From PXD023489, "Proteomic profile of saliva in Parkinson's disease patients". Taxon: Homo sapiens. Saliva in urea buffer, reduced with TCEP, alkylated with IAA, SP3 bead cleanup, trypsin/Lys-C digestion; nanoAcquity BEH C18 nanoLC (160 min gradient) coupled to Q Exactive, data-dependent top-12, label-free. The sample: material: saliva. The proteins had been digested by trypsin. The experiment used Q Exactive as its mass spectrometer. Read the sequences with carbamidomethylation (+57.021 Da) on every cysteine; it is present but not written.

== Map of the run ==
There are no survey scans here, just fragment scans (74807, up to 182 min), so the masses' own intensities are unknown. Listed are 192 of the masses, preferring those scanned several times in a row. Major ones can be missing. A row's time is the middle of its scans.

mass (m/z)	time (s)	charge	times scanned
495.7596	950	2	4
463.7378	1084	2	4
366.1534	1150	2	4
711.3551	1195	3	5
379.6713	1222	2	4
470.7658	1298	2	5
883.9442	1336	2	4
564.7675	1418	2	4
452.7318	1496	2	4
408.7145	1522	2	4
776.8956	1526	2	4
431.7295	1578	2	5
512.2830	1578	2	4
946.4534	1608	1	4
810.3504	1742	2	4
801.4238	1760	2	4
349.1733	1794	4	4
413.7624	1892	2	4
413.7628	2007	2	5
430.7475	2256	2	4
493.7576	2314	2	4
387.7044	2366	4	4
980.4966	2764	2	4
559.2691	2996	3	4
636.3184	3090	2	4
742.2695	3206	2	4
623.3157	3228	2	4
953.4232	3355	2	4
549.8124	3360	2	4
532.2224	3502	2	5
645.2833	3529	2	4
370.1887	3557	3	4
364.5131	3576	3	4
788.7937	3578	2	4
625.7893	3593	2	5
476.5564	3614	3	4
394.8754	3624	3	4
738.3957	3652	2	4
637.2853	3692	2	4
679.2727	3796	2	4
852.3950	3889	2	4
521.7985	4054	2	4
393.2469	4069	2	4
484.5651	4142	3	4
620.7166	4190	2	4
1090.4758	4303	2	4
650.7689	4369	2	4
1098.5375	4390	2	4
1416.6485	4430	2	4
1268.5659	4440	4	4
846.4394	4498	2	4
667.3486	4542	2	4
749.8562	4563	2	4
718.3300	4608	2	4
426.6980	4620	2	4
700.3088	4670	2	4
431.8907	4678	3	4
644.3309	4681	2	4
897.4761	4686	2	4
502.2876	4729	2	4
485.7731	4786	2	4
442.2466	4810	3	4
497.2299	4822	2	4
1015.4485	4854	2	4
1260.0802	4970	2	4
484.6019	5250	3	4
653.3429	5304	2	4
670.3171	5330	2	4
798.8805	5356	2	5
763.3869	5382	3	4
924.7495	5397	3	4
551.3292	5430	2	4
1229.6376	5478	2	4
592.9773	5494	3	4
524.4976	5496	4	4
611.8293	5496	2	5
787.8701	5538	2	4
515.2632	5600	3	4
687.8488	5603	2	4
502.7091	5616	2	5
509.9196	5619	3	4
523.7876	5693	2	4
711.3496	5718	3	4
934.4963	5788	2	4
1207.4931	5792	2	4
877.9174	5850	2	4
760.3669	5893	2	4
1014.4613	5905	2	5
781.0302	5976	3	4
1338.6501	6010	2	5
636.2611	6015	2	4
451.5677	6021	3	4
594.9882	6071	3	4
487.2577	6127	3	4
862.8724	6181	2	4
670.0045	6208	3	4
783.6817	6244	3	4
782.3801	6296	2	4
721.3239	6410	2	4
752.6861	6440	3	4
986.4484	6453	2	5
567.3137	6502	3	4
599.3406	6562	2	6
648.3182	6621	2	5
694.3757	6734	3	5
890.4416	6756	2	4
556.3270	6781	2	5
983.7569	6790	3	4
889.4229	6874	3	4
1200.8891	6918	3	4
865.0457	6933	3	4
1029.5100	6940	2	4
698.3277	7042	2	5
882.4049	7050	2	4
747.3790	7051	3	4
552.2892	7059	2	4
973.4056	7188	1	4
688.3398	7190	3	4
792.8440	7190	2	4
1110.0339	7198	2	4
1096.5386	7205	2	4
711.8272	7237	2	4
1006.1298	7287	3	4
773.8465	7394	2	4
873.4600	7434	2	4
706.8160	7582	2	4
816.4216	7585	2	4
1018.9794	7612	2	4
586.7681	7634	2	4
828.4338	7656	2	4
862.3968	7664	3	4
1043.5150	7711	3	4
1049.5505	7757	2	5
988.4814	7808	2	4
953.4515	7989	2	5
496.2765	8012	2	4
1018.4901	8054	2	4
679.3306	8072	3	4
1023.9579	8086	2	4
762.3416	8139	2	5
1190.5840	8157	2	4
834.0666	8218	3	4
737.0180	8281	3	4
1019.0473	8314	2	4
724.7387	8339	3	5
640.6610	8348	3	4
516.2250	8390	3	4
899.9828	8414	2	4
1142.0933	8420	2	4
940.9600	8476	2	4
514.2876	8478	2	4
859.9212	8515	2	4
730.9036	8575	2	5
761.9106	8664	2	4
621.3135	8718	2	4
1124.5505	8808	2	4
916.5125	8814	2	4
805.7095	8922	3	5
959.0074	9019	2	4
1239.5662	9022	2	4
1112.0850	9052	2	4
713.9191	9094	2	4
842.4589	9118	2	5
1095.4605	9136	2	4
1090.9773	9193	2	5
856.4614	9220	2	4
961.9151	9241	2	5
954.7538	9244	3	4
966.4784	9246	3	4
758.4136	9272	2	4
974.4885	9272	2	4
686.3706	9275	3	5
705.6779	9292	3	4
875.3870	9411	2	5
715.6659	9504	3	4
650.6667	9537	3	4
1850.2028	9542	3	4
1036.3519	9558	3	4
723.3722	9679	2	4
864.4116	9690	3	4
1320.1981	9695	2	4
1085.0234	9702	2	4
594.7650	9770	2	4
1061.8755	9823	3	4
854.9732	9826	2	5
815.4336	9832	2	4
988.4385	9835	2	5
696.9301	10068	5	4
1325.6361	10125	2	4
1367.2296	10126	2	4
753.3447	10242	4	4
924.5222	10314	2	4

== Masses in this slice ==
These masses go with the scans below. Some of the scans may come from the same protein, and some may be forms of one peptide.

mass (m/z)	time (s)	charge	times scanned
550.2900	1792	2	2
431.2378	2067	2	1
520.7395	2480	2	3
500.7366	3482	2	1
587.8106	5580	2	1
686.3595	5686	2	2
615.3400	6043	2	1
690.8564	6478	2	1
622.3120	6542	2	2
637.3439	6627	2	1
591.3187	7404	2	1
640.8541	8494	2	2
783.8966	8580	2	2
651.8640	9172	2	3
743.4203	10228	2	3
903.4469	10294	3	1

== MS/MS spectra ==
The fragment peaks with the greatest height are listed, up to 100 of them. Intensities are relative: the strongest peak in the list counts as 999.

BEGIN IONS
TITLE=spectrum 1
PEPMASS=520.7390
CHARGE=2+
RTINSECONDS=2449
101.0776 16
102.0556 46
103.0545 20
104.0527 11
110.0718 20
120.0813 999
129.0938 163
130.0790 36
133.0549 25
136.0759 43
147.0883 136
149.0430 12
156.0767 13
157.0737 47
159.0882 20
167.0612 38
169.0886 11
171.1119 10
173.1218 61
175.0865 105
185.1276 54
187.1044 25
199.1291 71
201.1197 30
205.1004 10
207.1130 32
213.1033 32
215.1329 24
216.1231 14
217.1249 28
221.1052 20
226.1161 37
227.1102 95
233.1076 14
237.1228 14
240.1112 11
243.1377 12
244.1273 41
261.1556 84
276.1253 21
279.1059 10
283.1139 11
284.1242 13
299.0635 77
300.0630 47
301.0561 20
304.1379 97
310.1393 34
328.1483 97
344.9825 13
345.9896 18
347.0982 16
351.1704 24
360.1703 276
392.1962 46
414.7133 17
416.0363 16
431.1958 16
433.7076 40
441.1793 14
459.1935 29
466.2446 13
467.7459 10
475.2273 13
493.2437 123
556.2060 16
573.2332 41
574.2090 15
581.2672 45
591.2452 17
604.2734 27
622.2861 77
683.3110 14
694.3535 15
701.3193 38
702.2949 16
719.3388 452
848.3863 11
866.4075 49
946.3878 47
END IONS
Candidates, best first:
1. SSFPETMNK	99%
Peak assignments: {"immonium E": 102.0556, "immonium M": 104.0527, "immonium F": 120.0813, "y2-NH3": 244.1273, "y2": 261.1556, "int PET-H2O": 310.1393, "int PET": 328.1483, "y6-H2O²⁺": 351.1704, "y6²⁺": 360.1703, "y3": 392.1962, "y7²⁺": 433.7076, "int PETM": 459.1935, "y4": 493.2437, "int PETMN": 573.2332, "y5-H2O": 604.2734, "y5": 622.2861, "y6": 719.3388, "y7": 866.4075}

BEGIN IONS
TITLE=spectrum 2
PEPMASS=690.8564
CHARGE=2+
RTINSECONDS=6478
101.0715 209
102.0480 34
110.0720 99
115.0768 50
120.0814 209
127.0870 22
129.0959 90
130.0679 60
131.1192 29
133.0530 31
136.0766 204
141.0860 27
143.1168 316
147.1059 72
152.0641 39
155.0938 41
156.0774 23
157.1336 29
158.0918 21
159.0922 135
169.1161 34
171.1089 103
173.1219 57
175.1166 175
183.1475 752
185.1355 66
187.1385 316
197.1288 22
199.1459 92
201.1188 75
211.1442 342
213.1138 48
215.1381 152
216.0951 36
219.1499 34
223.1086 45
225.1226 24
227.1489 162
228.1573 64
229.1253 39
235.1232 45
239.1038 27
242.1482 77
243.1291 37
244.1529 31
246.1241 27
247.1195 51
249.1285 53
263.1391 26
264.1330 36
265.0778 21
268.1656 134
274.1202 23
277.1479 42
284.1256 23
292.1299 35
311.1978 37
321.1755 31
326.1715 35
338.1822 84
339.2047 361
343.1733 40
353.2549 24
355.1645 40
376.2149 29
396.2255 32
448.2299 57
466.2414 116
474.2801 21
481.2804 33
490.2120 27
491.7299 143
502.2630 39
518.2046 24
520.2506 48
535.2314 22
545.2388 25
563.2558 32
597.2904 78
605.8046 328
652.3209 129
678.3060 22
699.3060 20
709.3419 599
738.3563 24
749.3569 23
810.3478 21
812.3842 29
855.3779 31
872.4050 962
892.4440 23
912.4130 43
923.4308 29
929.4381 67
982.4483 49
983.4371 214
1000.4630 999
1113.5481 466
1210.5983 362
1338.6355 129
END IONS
Candidates, best first:
1. GLPLQYGWQYR	99%
Peak assignments: {"immonium Q": 101.0715, "immonium Y": 136.0766, "a2": 143.1168, "y1-NH3": 158.0918, "immonium W": 159.0922, "y1": 175.1166, "int LP-CO": 183.1475, "int LP": 211.1442, "int LQ": 242.1482, "int QY-CO": 264.1330, "b3": 268.1656, "int QY": 292.1299, "y2": 338.1822, "int PLQ": 339.2047, "y3-H2O": 448.2299, "y3": 466.2414, "int PLQY": 502.2630, "int QYGW": 535.2314, "y9-NH3²⁺": 597.2904, "y9²⁺": 605.8046, "y4": 652.3209, "y5": 709.3419, "y6-NH3": 855.3779, "y6": 872.4050, "y7-NH3": 983.4371, "y7": 1000.4630, "y8": 1113.5481, "y9": 1210.5983}

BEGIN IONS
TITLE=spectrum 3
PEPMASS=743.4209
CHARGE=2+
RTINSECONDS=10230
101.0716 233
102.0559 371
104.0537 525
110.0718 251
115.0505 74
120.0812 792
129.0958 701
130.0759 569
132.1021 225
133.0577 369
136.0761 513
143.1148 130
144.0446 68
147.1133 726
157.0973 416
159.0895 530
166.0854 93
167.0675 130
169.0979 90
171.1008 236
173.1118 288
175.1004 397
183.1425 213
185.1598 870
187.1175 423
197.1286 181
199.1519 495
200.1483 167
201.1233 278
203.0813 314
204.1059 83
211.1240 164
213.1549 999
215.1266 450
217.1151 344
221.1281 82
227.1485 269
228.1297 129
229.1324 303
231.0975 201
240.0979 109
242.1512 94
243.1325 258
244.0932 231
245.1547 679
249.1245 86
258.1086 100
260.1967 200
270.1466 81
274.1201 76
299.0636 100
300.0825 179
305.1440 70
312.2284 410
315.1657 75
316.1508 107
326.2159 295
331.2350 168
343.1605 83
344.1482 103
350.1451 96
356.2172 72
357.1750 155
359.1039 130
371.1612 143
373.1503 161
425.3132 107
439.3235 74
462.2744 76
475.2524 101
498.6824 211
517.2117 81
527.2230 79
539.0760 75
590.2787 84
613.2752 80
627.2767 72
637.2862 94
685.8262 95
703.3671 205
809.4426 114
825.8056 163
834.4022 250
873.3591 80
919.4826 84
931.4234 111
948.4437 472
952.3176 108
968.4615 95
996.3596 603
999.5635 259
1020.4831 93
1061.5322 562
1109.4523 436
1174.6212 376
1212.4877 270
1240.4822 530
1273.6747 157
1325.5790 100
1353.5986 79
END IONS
Candidates, best first:
1. VLVLLNMLDNVDK	99%
Peak assignments: {"immonium M": 104.0537, "y1": 147.1133, "b3": 312.2284, "b4": 425.3132, "y4": 475.2524, "y5": 590.2787, "y6": 703.3671, "y7": 834.4022, "y8-NH3": 931.4234, "y8": 948.4437, "y9": 1061.5322, "y10": 1174.6212, "y11": 1273.6747}

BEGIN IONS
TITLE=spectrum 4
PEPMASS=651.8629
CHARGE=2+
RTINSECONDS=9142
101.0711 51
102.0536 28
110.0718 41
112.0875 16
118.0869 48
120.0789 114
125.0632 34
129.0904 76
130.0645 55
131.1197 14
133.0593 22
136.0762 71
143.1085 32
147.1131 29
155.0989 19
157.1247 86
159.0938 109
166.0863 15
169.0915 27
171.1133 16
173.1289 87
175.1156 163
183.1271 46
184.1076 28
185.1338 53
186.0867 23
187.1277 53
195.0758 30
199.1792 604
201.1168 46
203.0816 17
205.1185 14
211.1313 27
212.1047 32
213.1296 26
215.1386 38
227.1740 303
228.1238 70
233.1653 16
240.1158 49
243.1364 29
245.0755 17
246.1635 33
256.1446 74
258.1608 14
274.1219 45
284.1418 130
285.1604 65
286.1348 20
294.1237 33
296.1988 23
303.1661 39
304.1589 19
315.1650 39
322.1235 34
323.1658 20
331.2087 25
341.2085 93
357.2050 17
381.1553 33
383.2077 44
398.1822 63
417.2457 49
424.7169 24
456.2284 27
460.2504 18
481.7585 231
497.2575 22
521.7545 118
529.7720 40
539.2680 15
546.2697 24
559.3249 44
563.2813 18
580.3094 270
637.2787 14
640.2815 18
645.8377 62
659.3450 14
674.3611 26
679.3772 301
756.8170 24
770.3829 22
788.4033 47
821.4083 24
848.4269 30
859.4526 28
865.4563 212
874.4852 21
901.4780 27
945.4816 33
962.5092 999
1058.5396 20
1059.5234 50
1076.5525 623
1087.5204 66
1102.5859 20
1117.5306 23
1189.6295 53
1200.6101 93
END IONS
Candidates, best first:
1. IINPWVYLER	99%
Peak assignments: {"immonium E": 102.0536, "immonium R-NH3": 112.0875, "immonium Y": 136.0762, "immonium W": 159.0938, "int NP-CO": 184.1076, "a2": 199.1792, "int NP": 212.1047, "b2": 227.1740, "int PW-CO": 256.1446, "int PW": 284.1418, "y2": 304.1589, "int PWV": 383.2077, "int NPW": 398.1822, "y3": 417.2457, "y6-NH3²⁺": 424.7169, "y7²⁺": 481.7585, "y8-H2O²⁺": 529.7720, "int PWVY": 546.2697, "y4-NH3": 563.2813, "y4": 580.3094, "y5": 679.3772, "int PWVYLE": 788.4033, "y6-NH3": 848.4269, "y6": 865.4563, "y7-NH3": 945.4816, "y7": 962.5092, "y8-H2O": 1058.5396, "y8-NH3": 1059.5234, "y8": 1076.5525, "y9": 1189.6295}

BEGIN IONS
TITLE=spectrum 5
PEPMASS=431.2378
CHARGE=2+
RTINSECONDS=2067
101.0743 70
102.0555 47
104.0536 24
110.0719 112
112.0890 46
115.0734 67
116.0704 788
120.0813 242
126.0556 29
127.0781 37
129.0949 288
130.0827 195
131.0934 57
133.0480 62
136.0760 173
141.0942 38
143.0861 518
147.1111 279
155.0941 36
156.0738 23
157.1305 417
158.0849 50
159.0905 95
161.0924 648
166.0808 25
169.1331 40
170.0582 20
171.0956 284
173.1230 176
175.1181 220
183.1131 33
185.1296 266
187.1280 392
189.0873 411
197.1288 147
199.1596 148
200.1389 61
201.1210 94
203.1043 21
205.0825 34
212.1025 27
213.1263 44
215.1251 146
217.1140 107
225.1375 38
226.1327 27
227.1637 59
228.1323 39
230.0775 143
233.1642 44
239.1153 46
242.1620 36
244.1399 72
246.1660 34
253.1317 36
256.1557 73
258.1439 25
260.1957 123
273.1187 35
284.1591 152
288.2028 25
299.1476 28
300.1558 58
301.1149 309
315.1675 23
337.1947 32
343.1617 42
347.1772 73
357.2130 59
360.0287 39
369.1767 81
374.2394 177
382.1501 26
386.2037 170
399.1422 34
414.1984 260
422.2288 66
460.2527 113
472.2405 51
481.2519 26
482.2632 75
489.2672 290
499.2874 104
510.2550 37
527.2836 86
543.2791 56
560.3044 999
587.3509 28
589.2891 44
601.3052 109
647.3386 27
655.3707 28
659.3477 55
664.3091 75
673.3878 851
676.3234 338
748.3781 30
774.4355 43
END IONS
Candidates, best first:
1. STLADNIK	99%
Peak assignments: {"y1": 147.1111, "a2": 161.0924, "b2": 189.0873, "y2": 260.1957, "b3-H2O": 284.1591, "int LAD": 300.1558, "int ADN": 301.1149, "y6²⁺": 337.1947, "int DNI": 343.1617, "y3-NH3": 357.2130, "y3": 374.2394, "int LADN": 414.1984, "precursor-H2O²⁺": 422.2288, "y4-NH3": 472.2405, "y4": 489.2672, "y5-NH3": 543.2791, "y5": 560.3044, "y6-H2O": 655.3707, "y6": 673.3878, "y7": 774.4355}

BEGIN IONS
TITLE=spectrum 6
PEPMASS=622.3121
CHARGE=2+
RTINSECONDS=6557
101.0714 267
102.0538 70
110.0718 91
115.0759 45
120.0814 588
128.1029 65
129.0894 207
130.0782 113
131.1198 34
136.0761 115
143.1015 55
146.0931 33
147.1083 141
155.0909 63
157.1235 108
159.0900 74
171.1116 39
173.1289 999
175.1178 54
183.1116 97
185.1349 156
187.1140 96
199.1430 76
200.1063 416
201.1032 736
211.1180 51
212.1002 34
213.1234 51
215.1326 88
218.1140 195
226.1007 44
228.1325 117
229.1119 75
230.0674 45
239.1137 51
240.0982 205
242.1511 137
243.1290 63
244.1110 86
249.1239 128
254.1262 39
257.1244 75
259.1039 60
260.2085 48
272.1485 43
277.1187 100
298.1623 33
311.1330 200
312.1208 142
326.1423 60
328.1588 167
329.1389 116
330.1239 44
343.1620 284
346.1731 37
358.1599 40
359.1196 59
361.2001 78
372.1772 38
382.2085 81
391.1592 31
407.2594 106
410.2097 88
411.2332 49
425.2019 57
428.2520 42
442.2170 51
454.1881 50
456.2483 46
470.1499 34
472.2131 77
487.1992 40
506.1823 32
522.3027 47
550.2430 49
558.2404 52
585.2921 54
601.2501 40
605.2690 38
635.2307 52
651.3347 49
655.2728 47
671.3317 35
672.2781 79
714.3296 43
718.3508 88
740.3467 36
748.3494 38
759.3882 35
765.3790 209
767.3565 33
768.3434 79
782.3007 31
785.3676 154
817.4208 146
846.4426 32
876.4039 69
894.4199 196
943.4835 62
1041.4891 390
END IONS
Candidates, best first:
1. LNDLEEALQQA	90%
Peak assignments: {"immonium Q": 101.0714, "immonium E": 102.0538, "y2": 218.1140, "b2": 228.1325, "b3": 343.1620, "y3": 346.1731, "a4": 428.2520, "b4": 456.2483, "b5": 585.2921, "b6": 714.3296, "b7-H2O": 767.3565, "b7-NH3": 768.3434, "b7": 785.3676}

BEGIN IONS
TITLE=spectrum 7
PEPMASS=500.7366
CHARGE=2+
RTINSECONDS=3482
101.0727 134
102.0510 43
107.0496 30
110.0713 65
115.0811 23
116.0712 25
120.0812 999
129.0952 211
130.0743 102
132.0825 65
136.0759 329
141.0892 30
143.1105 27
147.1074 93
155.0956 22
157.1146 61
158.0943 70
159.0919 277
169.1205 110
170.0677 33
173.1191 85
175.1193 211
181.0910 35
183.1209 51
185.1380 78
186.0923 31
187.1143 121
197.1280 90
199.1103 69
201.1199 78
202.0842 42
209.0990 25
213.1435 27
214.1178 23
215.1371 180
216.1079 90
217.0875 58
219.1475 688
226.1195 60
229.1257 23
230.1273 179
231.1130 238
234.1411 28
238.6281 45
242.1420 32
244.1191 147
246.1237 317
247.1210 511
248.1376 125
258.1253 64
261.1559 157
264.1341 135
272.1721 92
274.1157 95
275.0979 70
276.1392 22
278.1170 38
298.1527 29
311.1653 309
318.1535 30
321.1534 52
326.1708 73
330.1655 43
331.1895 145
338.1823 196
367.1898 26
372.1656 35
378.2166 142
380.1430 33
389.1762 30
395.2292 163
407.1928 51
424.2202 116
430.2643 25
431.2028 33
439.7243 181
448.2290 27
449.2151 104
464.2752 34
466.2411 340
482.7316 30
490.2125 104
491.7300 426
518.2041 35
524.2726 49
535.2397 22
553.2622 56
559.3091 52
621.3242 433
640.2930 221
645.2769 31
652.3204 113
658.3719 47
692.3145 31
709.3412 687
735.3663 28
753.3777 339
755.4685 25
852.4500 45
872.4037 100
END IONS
Compared with scan 2, this peptide measures about 380.24 Da lighter. The peaks in common include that scan's y1, y2, y3, y4, y5 and y6.
Candidates, best first:
1. QYGWQYR	99%
Peak assignments: {"a1": 101.0727, "immonium Y": 136.0759, "y1-NH3": 158.0943, "immonium W": 159.0919, "y1": 175.1193, "a2": 264.1341, "b2-H2O": 274.1157, "y4-NH3²⁺": 318.1535, "a3": 321.1534, "y2": 338.1823, "int GWQ": 372.1656, "y3-H2O": 448.2290, "y3-NH3": 449.2151, "y3": 466.2411, "precursor-H2O²⁺": 491.7300, "b4-NH3": 518.2041, "b5-H2O": 645.2769, "y4": 652.3204, "y5-NH3": 692.3145, "y5": 709.3412, "y6": 872.4037}

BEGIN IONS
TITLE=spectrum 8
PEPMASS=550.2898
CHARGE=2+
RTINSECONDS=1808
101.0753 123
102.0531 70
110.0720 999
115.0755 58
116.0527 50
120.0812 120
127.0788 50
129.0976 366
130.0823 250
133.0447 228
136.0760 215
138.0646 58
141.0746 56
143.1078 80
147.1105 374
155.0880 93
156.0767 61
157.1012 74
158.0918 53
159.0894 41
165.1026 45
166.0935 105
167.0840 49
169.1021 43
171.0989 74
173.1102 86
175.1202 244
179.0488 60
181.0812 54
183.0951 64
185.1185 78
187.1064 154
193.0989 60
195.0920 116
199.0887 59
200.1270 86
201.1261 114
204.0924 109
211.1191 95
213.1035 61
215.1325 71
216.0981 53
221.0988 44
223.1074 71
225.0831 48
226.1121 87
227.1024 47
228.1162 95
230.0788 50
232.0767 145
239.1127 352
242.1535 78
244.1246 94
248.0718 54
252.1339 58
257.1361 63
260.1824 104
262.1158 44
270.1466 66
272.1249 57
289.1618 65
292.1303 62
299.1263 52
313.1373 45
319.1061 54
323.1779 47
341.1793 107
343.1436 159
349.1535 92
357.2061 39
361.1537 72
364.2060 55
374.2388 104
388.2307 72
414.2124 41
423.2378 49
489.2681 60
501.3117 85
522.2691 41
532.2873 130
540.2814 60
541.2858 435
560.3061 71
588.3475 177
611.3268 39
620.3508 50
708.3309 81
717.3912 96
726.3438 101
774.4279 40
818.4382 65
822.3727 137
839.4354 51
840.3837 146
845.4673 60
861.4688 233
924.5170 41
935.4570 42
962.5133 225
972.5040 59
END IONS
Relative to scan 5, the neutral mass is about 238.10 Da heavier. Shared peaks include that scan's y1, y3, y4, y5 and y7.
Candidates, best first:
1. HTSTLADNIK	99%
Peak assignments: {"immonium H": 110.0720, "y1": 147.1105, "a2": 211.1191, "b2": 239.1127, "y3-NH3": 357.2061, "y3": 374.2388, "y4": 489.2681, "b5-H2O": 522.2691, "b5": 540.2814, "precursor-H2O²⁺": 541.2858, "y5": 560.3061, "b6": 611.3268, "b7-H2O": 708.3309, "b7": 726.3438, "y7": 774.4279, "b8-H2O": 822.3727, "b8": 840.3837, "y8": 861.4688, "b9-H2O": 935.4570, "y9": 962.5133}

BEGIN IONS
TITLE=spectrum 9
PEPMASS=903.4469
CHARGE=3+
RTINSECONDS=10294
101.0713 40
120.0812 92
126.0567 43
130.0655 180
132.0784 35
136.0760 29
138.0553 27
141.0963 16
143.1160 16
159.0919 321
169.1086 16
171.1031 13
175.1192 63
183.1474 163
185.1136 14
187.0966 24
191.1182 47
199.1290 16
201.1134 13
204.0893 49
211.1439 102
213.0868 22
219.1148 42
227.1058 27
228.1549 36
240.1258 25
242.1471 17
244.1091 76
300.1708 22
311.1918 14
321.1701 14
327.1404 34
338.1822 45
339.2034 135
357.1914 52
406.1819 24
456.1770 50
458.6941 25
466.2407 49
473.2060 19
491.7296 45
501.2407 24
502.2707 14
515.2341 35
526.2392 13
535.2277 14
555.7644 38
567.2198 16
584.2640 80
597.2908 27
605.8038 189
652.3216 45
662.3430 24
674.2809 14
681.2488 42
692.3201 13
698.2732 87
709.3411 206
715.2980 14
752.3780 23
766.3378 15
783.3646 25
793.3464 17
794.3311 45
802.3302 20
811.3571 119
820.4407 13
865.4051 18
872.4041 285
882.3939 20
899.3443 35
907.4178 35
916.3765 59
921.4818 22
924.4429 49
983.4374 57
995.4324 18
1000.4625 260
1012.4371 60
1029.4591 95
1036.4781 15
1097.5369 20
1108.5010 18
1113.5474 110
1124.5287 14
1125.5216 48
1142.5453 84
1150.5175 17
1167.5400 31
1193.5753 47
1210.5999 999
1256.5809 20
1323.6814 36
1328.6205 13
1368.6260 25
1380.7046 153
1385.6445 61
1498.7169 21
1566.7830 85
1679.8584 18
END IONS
Compared with scan 2, this peptide measures about 1327.62 Da heavier. Recurring here: scan 2's y3, y4, y5, y6, y7, y8, y9 and y9²⁺.
Candidates, best first:
1. FAPDNEQNILWGLPLQYGWQYR	99%
Peak assignments: {"immonium Q": 101.0713, "immonium F": 120.0812, "immonium Y": 136.0760, "immonium W": 159.0919, "y1": 175.1192, "int LP-CO": 183.1474, "a2": 191.1182, "int LP": 211.1439, "int PD": 213.0868, "b2": 219.1148, "int WG": 244.1091, "int LW": 300.1708, "y2": 338.1822, "int PLQ": 339.2034, "int LWG": 357.1914, "y3": 466.2407, "int QYGW": 535.2277, "y9-NH3²⁺": 597.2908, "y9²⁺": 605.8038, "y4": 652.3216, "y10²⁺": 662.3430, "b6": 674.2809, "y5-NH3": 692.3201, "int PDNEQN": 698.2732, "y5": 709.3411, "b7": 802.3302, "y6": 872.4041, "b8-NH3": 899.3443, "b8": 916.3765, "y7-NH3": 983.4374, "y7": 1000.4625, "b9-NH3": 1012.4371, "b9": 1029.4591, "y8": 1113.5474, "b10-H2O": 1124.5287, "b10-NH3": 1125.5216, "b10": 1142.5453, "y9-NH3": 1193.5753, "y9": 1210.5999, "y10": 1323.6814, "b11": 1328.6205, "b12-NH3": 1368.6260, "y11": 1380.7046, "b12": 1385.6445, "b13": 1498.7169, "y12": 1566.7830, "y13": 1679.8584}

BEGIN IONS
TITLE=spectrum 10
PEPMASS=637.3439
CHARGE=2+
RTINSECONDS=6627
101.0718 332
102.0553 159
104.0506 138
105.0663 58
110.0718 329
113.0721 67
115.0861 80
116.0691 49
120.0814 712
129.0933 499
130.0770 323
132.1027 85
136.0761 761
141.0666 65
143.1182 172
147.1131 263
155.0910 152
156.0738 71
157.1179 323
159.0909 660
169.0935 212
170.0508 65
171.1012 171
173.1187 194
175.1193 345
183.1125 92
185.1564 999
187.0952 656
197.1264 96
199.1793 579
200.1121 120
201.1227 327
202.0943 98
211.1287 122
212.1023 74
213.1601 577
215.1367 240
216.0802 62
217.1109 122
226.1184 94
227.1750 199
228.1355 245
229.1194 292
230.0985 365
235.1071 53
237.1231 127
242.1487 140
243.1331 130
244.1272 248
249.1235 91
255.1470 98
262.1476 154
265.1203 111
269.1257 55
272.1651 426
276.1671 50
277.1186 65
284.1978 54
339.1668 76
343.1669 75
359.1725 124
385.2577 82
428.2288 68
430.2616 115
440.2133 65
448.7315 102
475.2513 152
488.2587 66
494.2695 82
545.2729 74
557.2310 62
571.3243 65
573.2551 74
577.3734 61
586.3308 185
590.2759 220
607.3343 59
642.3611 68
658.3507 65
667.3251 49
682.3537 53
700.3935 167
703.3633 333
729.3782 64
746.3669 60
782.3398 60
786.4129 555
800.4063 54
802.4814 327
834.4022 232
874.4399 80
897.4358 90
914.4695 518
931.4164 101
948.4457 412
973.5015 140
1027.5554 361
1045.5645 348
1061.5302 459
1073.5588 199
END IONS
Against scan 3, the neutral mass is about 212.15 Da lighter. Recurring here: scan 3's y1, y4, y5, y6, y7, y8 and y9. Moved by the same mass: scan 3's b4 to 213.1601 (b2 here).
Candidates, best first:
1. VLLNMLDNVDK	99%
Peak assignments: {"immonium M": 104.0506, "y1": 147.1131, "b2": 213.1601, "y2-H2O": 244.1272, "y4": 475.2513, "b5": 571.3243, "y5-NH3": 573.2551, "y5": 590.2759, "y6": 703.3633, "y7": 834.4022, "y8-NH3": 931.4164, "y8": 948.4457, "y9": 1061.5302}

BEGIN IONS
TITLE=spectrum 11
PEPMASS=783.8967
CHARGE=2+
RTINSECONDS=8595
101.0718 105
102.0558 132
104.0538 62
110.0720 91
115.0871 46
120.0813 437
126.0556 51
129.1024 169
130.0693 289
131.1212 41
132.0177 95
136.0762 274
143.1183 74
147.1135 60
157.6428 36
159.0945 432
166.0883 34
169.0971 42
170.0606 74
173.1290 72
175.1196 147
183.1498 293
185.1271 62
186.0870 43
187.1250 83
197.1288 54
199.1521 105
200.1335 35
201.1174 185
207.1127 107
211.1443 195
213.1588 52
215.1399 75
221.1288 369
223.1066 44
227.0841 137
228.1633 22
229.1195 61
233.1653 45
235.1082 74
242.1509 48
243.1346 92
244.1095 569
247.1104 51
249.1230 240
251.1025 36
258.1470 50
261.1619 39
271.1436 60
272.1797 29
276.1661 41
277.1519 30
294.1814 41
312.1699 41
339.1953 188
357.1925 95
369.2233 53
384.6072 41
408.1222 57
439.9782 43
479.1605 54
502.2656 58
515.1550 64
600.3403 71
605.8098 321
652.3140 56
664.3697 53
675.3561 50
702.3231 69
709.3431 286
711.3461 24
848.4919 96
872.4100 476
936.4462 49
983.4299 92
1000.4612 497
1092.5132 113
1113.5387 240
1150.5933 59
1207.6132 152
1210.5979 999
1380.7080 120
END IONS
Against scan 2, the neutral mass is about 186.08 Da heavier. The peaks in common include that scan's y1, y4, y5, y6, y7, y8, y9 and y9²⁺.
Candidates, best first:
1. WGLPLQYGWQYR	99%
Peak assignments: {"immonium Q": 101.0718, "immonium Y": 136.0762, "immonium W": 159.0945, "y1": 175.1196, "int LP-CO": 183.1498, "int LP": 211.1443, "int LQ": 242.1509, "b2": 244.1095, "b3": 357.1925, "int PLQY": 502.2656, "y9²⁺": 605.8098, "y4": 652.3140, "y5": 709.3431, "y6": 872.4100, "y7-NH3": 983.4299, "y7": 1000.4612, "y8": 1113.5387, "y9": 1210.5979, "y11": 1380.7080}

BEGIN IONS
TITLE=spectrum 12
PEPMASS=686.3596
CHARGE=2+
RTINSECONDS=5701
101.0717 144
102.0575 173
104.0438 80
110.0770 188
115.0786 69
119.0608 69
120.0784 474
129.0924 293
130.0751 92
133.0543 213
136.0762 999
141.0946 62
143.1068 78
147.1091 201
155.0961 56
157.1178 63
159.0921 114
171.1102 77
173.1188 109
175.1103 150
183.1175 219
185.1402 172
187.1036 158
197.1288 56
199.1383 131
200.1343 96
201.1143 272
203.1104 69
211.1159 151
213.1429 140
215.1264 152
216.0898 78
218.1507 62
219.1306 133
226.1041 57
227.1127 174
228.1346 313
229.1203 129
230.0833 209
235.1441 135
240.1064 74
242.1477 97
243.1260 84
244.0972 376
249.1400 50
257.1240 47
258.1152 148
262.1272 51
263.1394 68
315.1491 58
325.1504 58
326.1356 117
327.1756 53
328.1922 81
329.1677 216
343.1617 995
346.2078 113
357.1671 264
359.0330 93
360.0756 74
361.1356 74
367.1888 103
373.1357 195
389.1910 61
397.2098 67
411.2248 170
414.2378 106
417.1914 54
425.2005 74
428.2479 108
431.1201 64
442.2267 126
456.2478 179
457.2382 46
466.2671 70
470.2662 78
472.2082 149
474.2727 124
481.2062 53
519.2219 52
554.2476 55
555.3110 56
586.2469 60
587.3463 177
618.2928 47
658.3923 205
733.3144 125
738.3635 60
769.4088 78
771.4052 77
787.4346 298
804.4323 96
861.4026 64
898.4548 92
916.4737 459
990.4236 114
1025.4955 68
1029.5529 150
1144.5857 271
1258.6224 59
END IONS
Compared with scan 6, this peptide measures about 128.10 Da heavier. The peaks in common include that scan's b2, b3 and b4. Moved by the same mass: scan 6's y2 to 346.2078 (y3 here), y3 to 474.2727 (y4 here).
Candidates, best first:
1. LNDLEEALQQAK	99%
Peak assignments: {"immonium Q": 101.0717, "y2": 218.1507, "b2": 228.1346, "b3-H2O": 325.1504, "b3-NH3": 326.1356, "b3": 343.1617, "y3": 346.2078, "a4": 428.2479, "int EALQ": 442.2267, "b4": 456.2478, "y4-NH3": 457.2382, "int NDLE": 472.2082, "y4": 474.2727, "y5": 587.3463, "y6": 658.3923, "y7-H2O": 769.4088, "y7": 787.4346, "b8": 898.4548, "y8": 916.4737, "y9": 1029.5529, "y10": 1144.5857, "y11": 1258.6224}

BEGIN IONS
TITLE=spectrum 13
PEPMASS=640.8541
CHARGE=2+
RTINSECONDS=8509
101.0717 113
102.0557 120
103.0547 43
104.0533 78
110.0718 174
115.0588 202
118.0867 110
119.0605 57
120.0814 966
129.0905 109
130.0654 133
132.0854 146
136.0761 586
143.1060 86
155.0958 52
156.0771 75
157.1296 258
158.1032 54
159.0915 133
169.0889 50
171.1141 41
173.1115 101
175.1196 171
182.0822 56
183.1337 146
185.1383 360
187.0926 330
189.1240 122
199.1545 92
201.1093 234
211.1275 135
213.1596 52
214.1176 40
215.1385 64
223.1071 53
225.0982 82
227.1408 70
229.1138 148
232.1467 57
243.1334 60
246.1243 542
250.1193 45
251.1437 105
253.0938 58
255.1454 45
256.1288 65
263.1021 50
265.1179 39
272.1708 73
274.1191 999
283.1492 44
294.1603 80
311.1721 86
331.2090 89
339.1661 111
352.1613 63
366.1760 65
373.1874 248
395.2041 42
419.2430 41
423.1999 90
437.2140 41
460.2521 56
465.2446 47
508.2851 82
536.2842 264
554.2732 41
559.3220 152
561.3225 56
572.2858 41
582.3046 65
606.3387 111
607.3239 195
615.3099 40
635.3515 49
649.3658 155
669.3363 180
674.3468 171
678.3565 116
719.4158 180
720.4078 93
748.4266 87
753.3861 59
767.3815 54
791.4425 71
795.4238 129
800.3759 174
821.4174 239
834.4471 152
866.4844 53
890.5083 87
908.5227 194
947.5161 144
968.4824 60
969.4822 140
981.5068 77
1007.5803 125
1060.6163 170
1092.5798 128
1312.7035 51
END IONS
Candidates, best first:
1. SWVLAVDHLAAV	60%
Peak assignments: {"immonium H": 110.0718, "y1": 118.0867, "immonium W": 159.0915, "y2-H2O": 171.1141, "y2": 189.1240, "a2": 246.1243, "b2": 274.1191, "int VDH": 352.1613, "int DHL": 366.1760, "b3": 373.1874, "int AVDH": 423.1999, "int DHLA": 437.2140, "int VDHL": 465.2446, "b11²⁺": 582.3046, "y6-H2O": 607.3239, "b7-H2O": 753.3861, "y8": 795.4238, "y9-H2O": 890.5083, "y9": 908.5227, "y10": 1007.5803, "b10": 1092.5798}

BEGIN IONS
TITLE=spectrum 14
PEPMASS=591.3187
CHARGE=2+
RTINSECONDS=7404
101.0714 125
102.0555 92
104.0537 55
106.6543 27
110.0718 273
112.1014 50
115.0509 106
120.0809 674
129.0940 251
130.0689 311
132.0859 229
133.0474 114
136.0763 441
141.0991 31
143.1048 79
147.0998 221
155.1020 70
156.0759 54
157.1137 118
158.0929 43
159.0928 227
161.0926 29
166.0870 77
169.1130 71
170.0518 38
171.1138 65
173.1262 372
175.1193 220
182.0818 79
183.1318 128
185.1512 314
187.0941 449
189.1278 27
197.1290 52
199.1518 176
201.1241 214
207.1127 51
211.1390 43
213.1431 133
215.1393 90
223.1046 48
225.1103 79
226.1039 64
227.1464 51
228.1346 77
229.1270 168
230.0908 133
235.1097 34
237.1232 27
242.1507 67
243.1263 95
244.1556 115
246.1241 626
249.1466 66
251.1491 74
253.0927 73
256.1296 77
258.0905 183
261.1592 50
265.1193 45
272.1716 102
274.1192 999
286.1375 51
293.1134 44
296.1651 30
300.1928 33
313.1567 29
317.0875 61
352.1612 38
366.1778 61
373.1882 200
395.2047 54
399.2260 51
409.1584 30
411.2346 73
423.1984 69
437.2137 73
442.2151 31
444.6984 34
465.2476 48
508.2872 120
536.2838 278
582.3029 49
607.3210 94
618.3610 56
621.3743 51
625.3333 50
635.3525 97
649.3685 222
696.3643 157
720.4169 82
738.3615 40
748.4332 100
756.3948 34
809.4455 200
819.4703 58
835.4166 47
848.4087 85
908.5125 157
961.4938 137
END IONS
Candidates, best first:
1. SWVLAVDHLAA	99%
Peak assignments: {"immonium H": 110.0718, "immonium W": 159.0928, "y2": 161.0926, "a2": 246.1241, "b2": 274.1192, "int AVD": 286.1375, "int VDH": 352.1612, "int DHL": 366.1778, "b3": 373.1882, "int LAVD": 399.2260, "y4": 411.2346, "int AVDH": 423.1984, "int DHLA": 437.2137, "int VDHL": 465.2476, "precursor-H2O²⁺": 582.3029, "y6-H2O": 607.3210, "y6": 625.3333, "y7": 696.3643, "y8": 809.4455, "y9": 908.5125}

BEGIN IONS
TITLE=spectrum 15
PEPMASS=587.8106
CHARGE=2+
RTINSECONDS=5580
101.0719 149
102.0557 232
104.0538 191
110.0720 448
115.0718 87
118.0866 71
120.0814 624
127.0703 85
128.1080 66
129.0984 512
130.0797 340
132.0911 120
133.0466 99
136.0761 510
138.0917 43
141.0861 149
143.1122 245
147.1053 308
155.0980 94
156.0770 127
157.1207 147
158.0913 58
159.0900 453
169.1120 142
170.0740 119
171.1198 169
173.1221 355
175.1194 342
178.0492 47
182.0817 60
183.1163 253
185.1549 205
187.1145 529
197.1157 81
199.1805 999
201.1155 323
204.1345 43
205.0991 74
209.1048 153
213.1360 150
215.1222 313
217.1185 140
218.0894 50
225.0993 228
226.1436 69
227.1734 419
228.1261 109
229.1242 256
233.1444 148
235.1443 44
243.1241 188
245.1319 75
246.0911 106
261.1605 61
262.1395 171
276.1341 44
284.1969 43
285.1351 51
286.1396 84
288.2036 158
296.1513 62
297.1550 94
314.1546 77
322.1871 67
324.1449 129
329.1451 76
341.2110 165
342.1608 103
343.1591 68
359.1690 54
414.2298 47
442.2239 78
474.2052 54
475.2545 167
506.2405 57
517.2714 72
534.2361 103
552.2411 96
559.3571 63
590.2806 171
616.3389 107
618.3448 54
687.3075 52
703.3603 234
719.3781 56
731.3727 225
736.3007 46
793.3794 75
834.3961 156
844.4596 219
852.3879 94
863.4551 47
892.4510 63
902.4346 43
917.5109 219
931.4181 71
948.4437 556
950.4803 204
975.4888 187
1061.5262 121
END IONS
Relative to scan 10, the neutral mass is about 99.07 Da lighter. The peaks in common include scan 10's y4, y5, y6, y7, y8 and y9.
Candidates, best first:
1. LLNMLDNVDK	99%
Peak assignments: {"immonium M": 104.0538, "a2": 199.1805, "b2": 227.1734, "y2": 262.1395, "y4": 475.2545, "y5": 590.2806, "y6": 703.3603, "y7": 834.3961, "y8-NH3": 931.4181, "y8": 948.4437, "y9": 1061.5262}

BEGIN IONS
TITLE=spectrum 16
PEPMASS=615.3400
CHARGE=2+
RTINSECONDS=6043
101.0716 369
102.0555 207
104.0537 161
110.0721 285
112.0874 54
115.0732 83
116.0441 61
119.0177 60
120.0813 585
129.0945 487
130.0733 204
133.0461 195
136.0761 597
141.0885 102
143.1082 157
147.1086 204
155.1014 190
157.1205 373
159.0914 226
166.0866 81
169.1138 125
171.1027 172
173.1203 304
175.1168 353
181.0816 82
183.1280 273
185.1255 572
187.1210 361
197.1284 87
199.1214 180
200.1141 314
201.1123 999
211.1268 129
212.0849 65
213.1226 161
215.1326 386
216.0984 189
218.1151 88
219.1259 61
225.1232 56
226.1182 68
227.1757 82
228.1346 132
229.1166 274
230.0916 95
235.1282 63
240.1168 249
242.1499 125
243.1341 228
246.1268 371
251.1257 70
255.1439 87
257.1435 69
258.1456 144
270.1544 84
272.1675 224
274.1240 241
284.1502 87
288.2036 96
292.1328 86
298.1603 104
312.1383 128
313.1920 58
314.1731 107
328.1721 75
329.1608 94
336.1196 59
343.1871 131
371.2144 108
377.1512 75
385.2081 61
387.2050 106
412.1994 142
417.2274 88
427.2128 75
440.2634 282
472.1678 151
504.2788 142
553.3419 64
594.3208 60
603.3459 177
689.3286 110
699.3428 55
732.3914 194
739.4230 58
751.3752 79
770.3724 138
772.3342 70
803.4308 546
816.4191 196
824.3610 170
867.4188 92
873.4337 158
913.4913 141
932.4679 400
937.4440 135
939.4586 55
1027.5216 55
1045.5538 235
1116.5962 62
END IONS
Candidates, best first:
1. LALEAEVSELR	99%
Peak assignments: {"immonium E": 102.0555, "immonium R-NH3": 112.0874, "y1": 175.1168, "b2": 185.1255, "y2": 288.2036, "y4": 504.2788, "y5": 603.3459, "y6": 732.3914, "y7": 803.4308, "y8": 932.4679, "y9": 1045.5538, "y10": 1116.5962}

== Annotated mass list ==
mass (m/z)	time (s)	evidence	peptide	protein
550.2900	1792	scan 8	HTSTLADNIK	LEG1
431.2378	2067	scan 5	STLADNIK	LEG1
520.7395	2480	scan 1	SSFPETMNK	LEG1
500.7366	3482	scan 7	QYGWQYR	LEG1
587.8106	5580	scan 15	LLNMLDNVDK	LEG1
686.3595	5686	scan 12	LNDLEEALQQAK	KRT2 (or a close relative)
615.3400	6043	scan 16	LALEAEVSELR	MYH14
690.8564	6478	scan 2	GLPLQYGWQYR	LEG1
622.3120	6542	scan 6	LNDLEEALQQA	KRT2 (or a close relative)
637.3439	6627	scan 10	VLLNMLDNVDK	LEG1
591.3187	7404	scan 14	SWVLAVDHLAA	LEG1
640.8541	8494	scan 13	SWVLAVDHLAAV (uncertain)	LEG1, if the peptide is right
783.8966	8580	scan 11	WGLPLQYGWQYR	LEG1
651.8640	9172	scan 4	IINPWVYLER	LEG1
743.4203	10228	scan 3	VLVLLNMLDNVDK	LEG1
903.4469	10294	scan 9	FAPDNEQNILWGLPLQYGWQYR	LEG1

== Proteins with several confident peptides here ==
- Scans 1, 2, 3, 4, 5, 7, 8, 9, 10, 11, 14 and 15: 12 peptides of Protein LEG1 homolog (LEG1, Q6P5S2). These scans cover residues 51-60, 78-99, 177-185, 211-220, 239-249 and 290-302 of its 330 residues. Scan 13 may belong here too.
- Scans 6 and 12: 2 peptides of Keratin, type II cytoskeletal 2 epidermal (KRT2, P35908). These scans cover residues 442-453 of its 639 residues.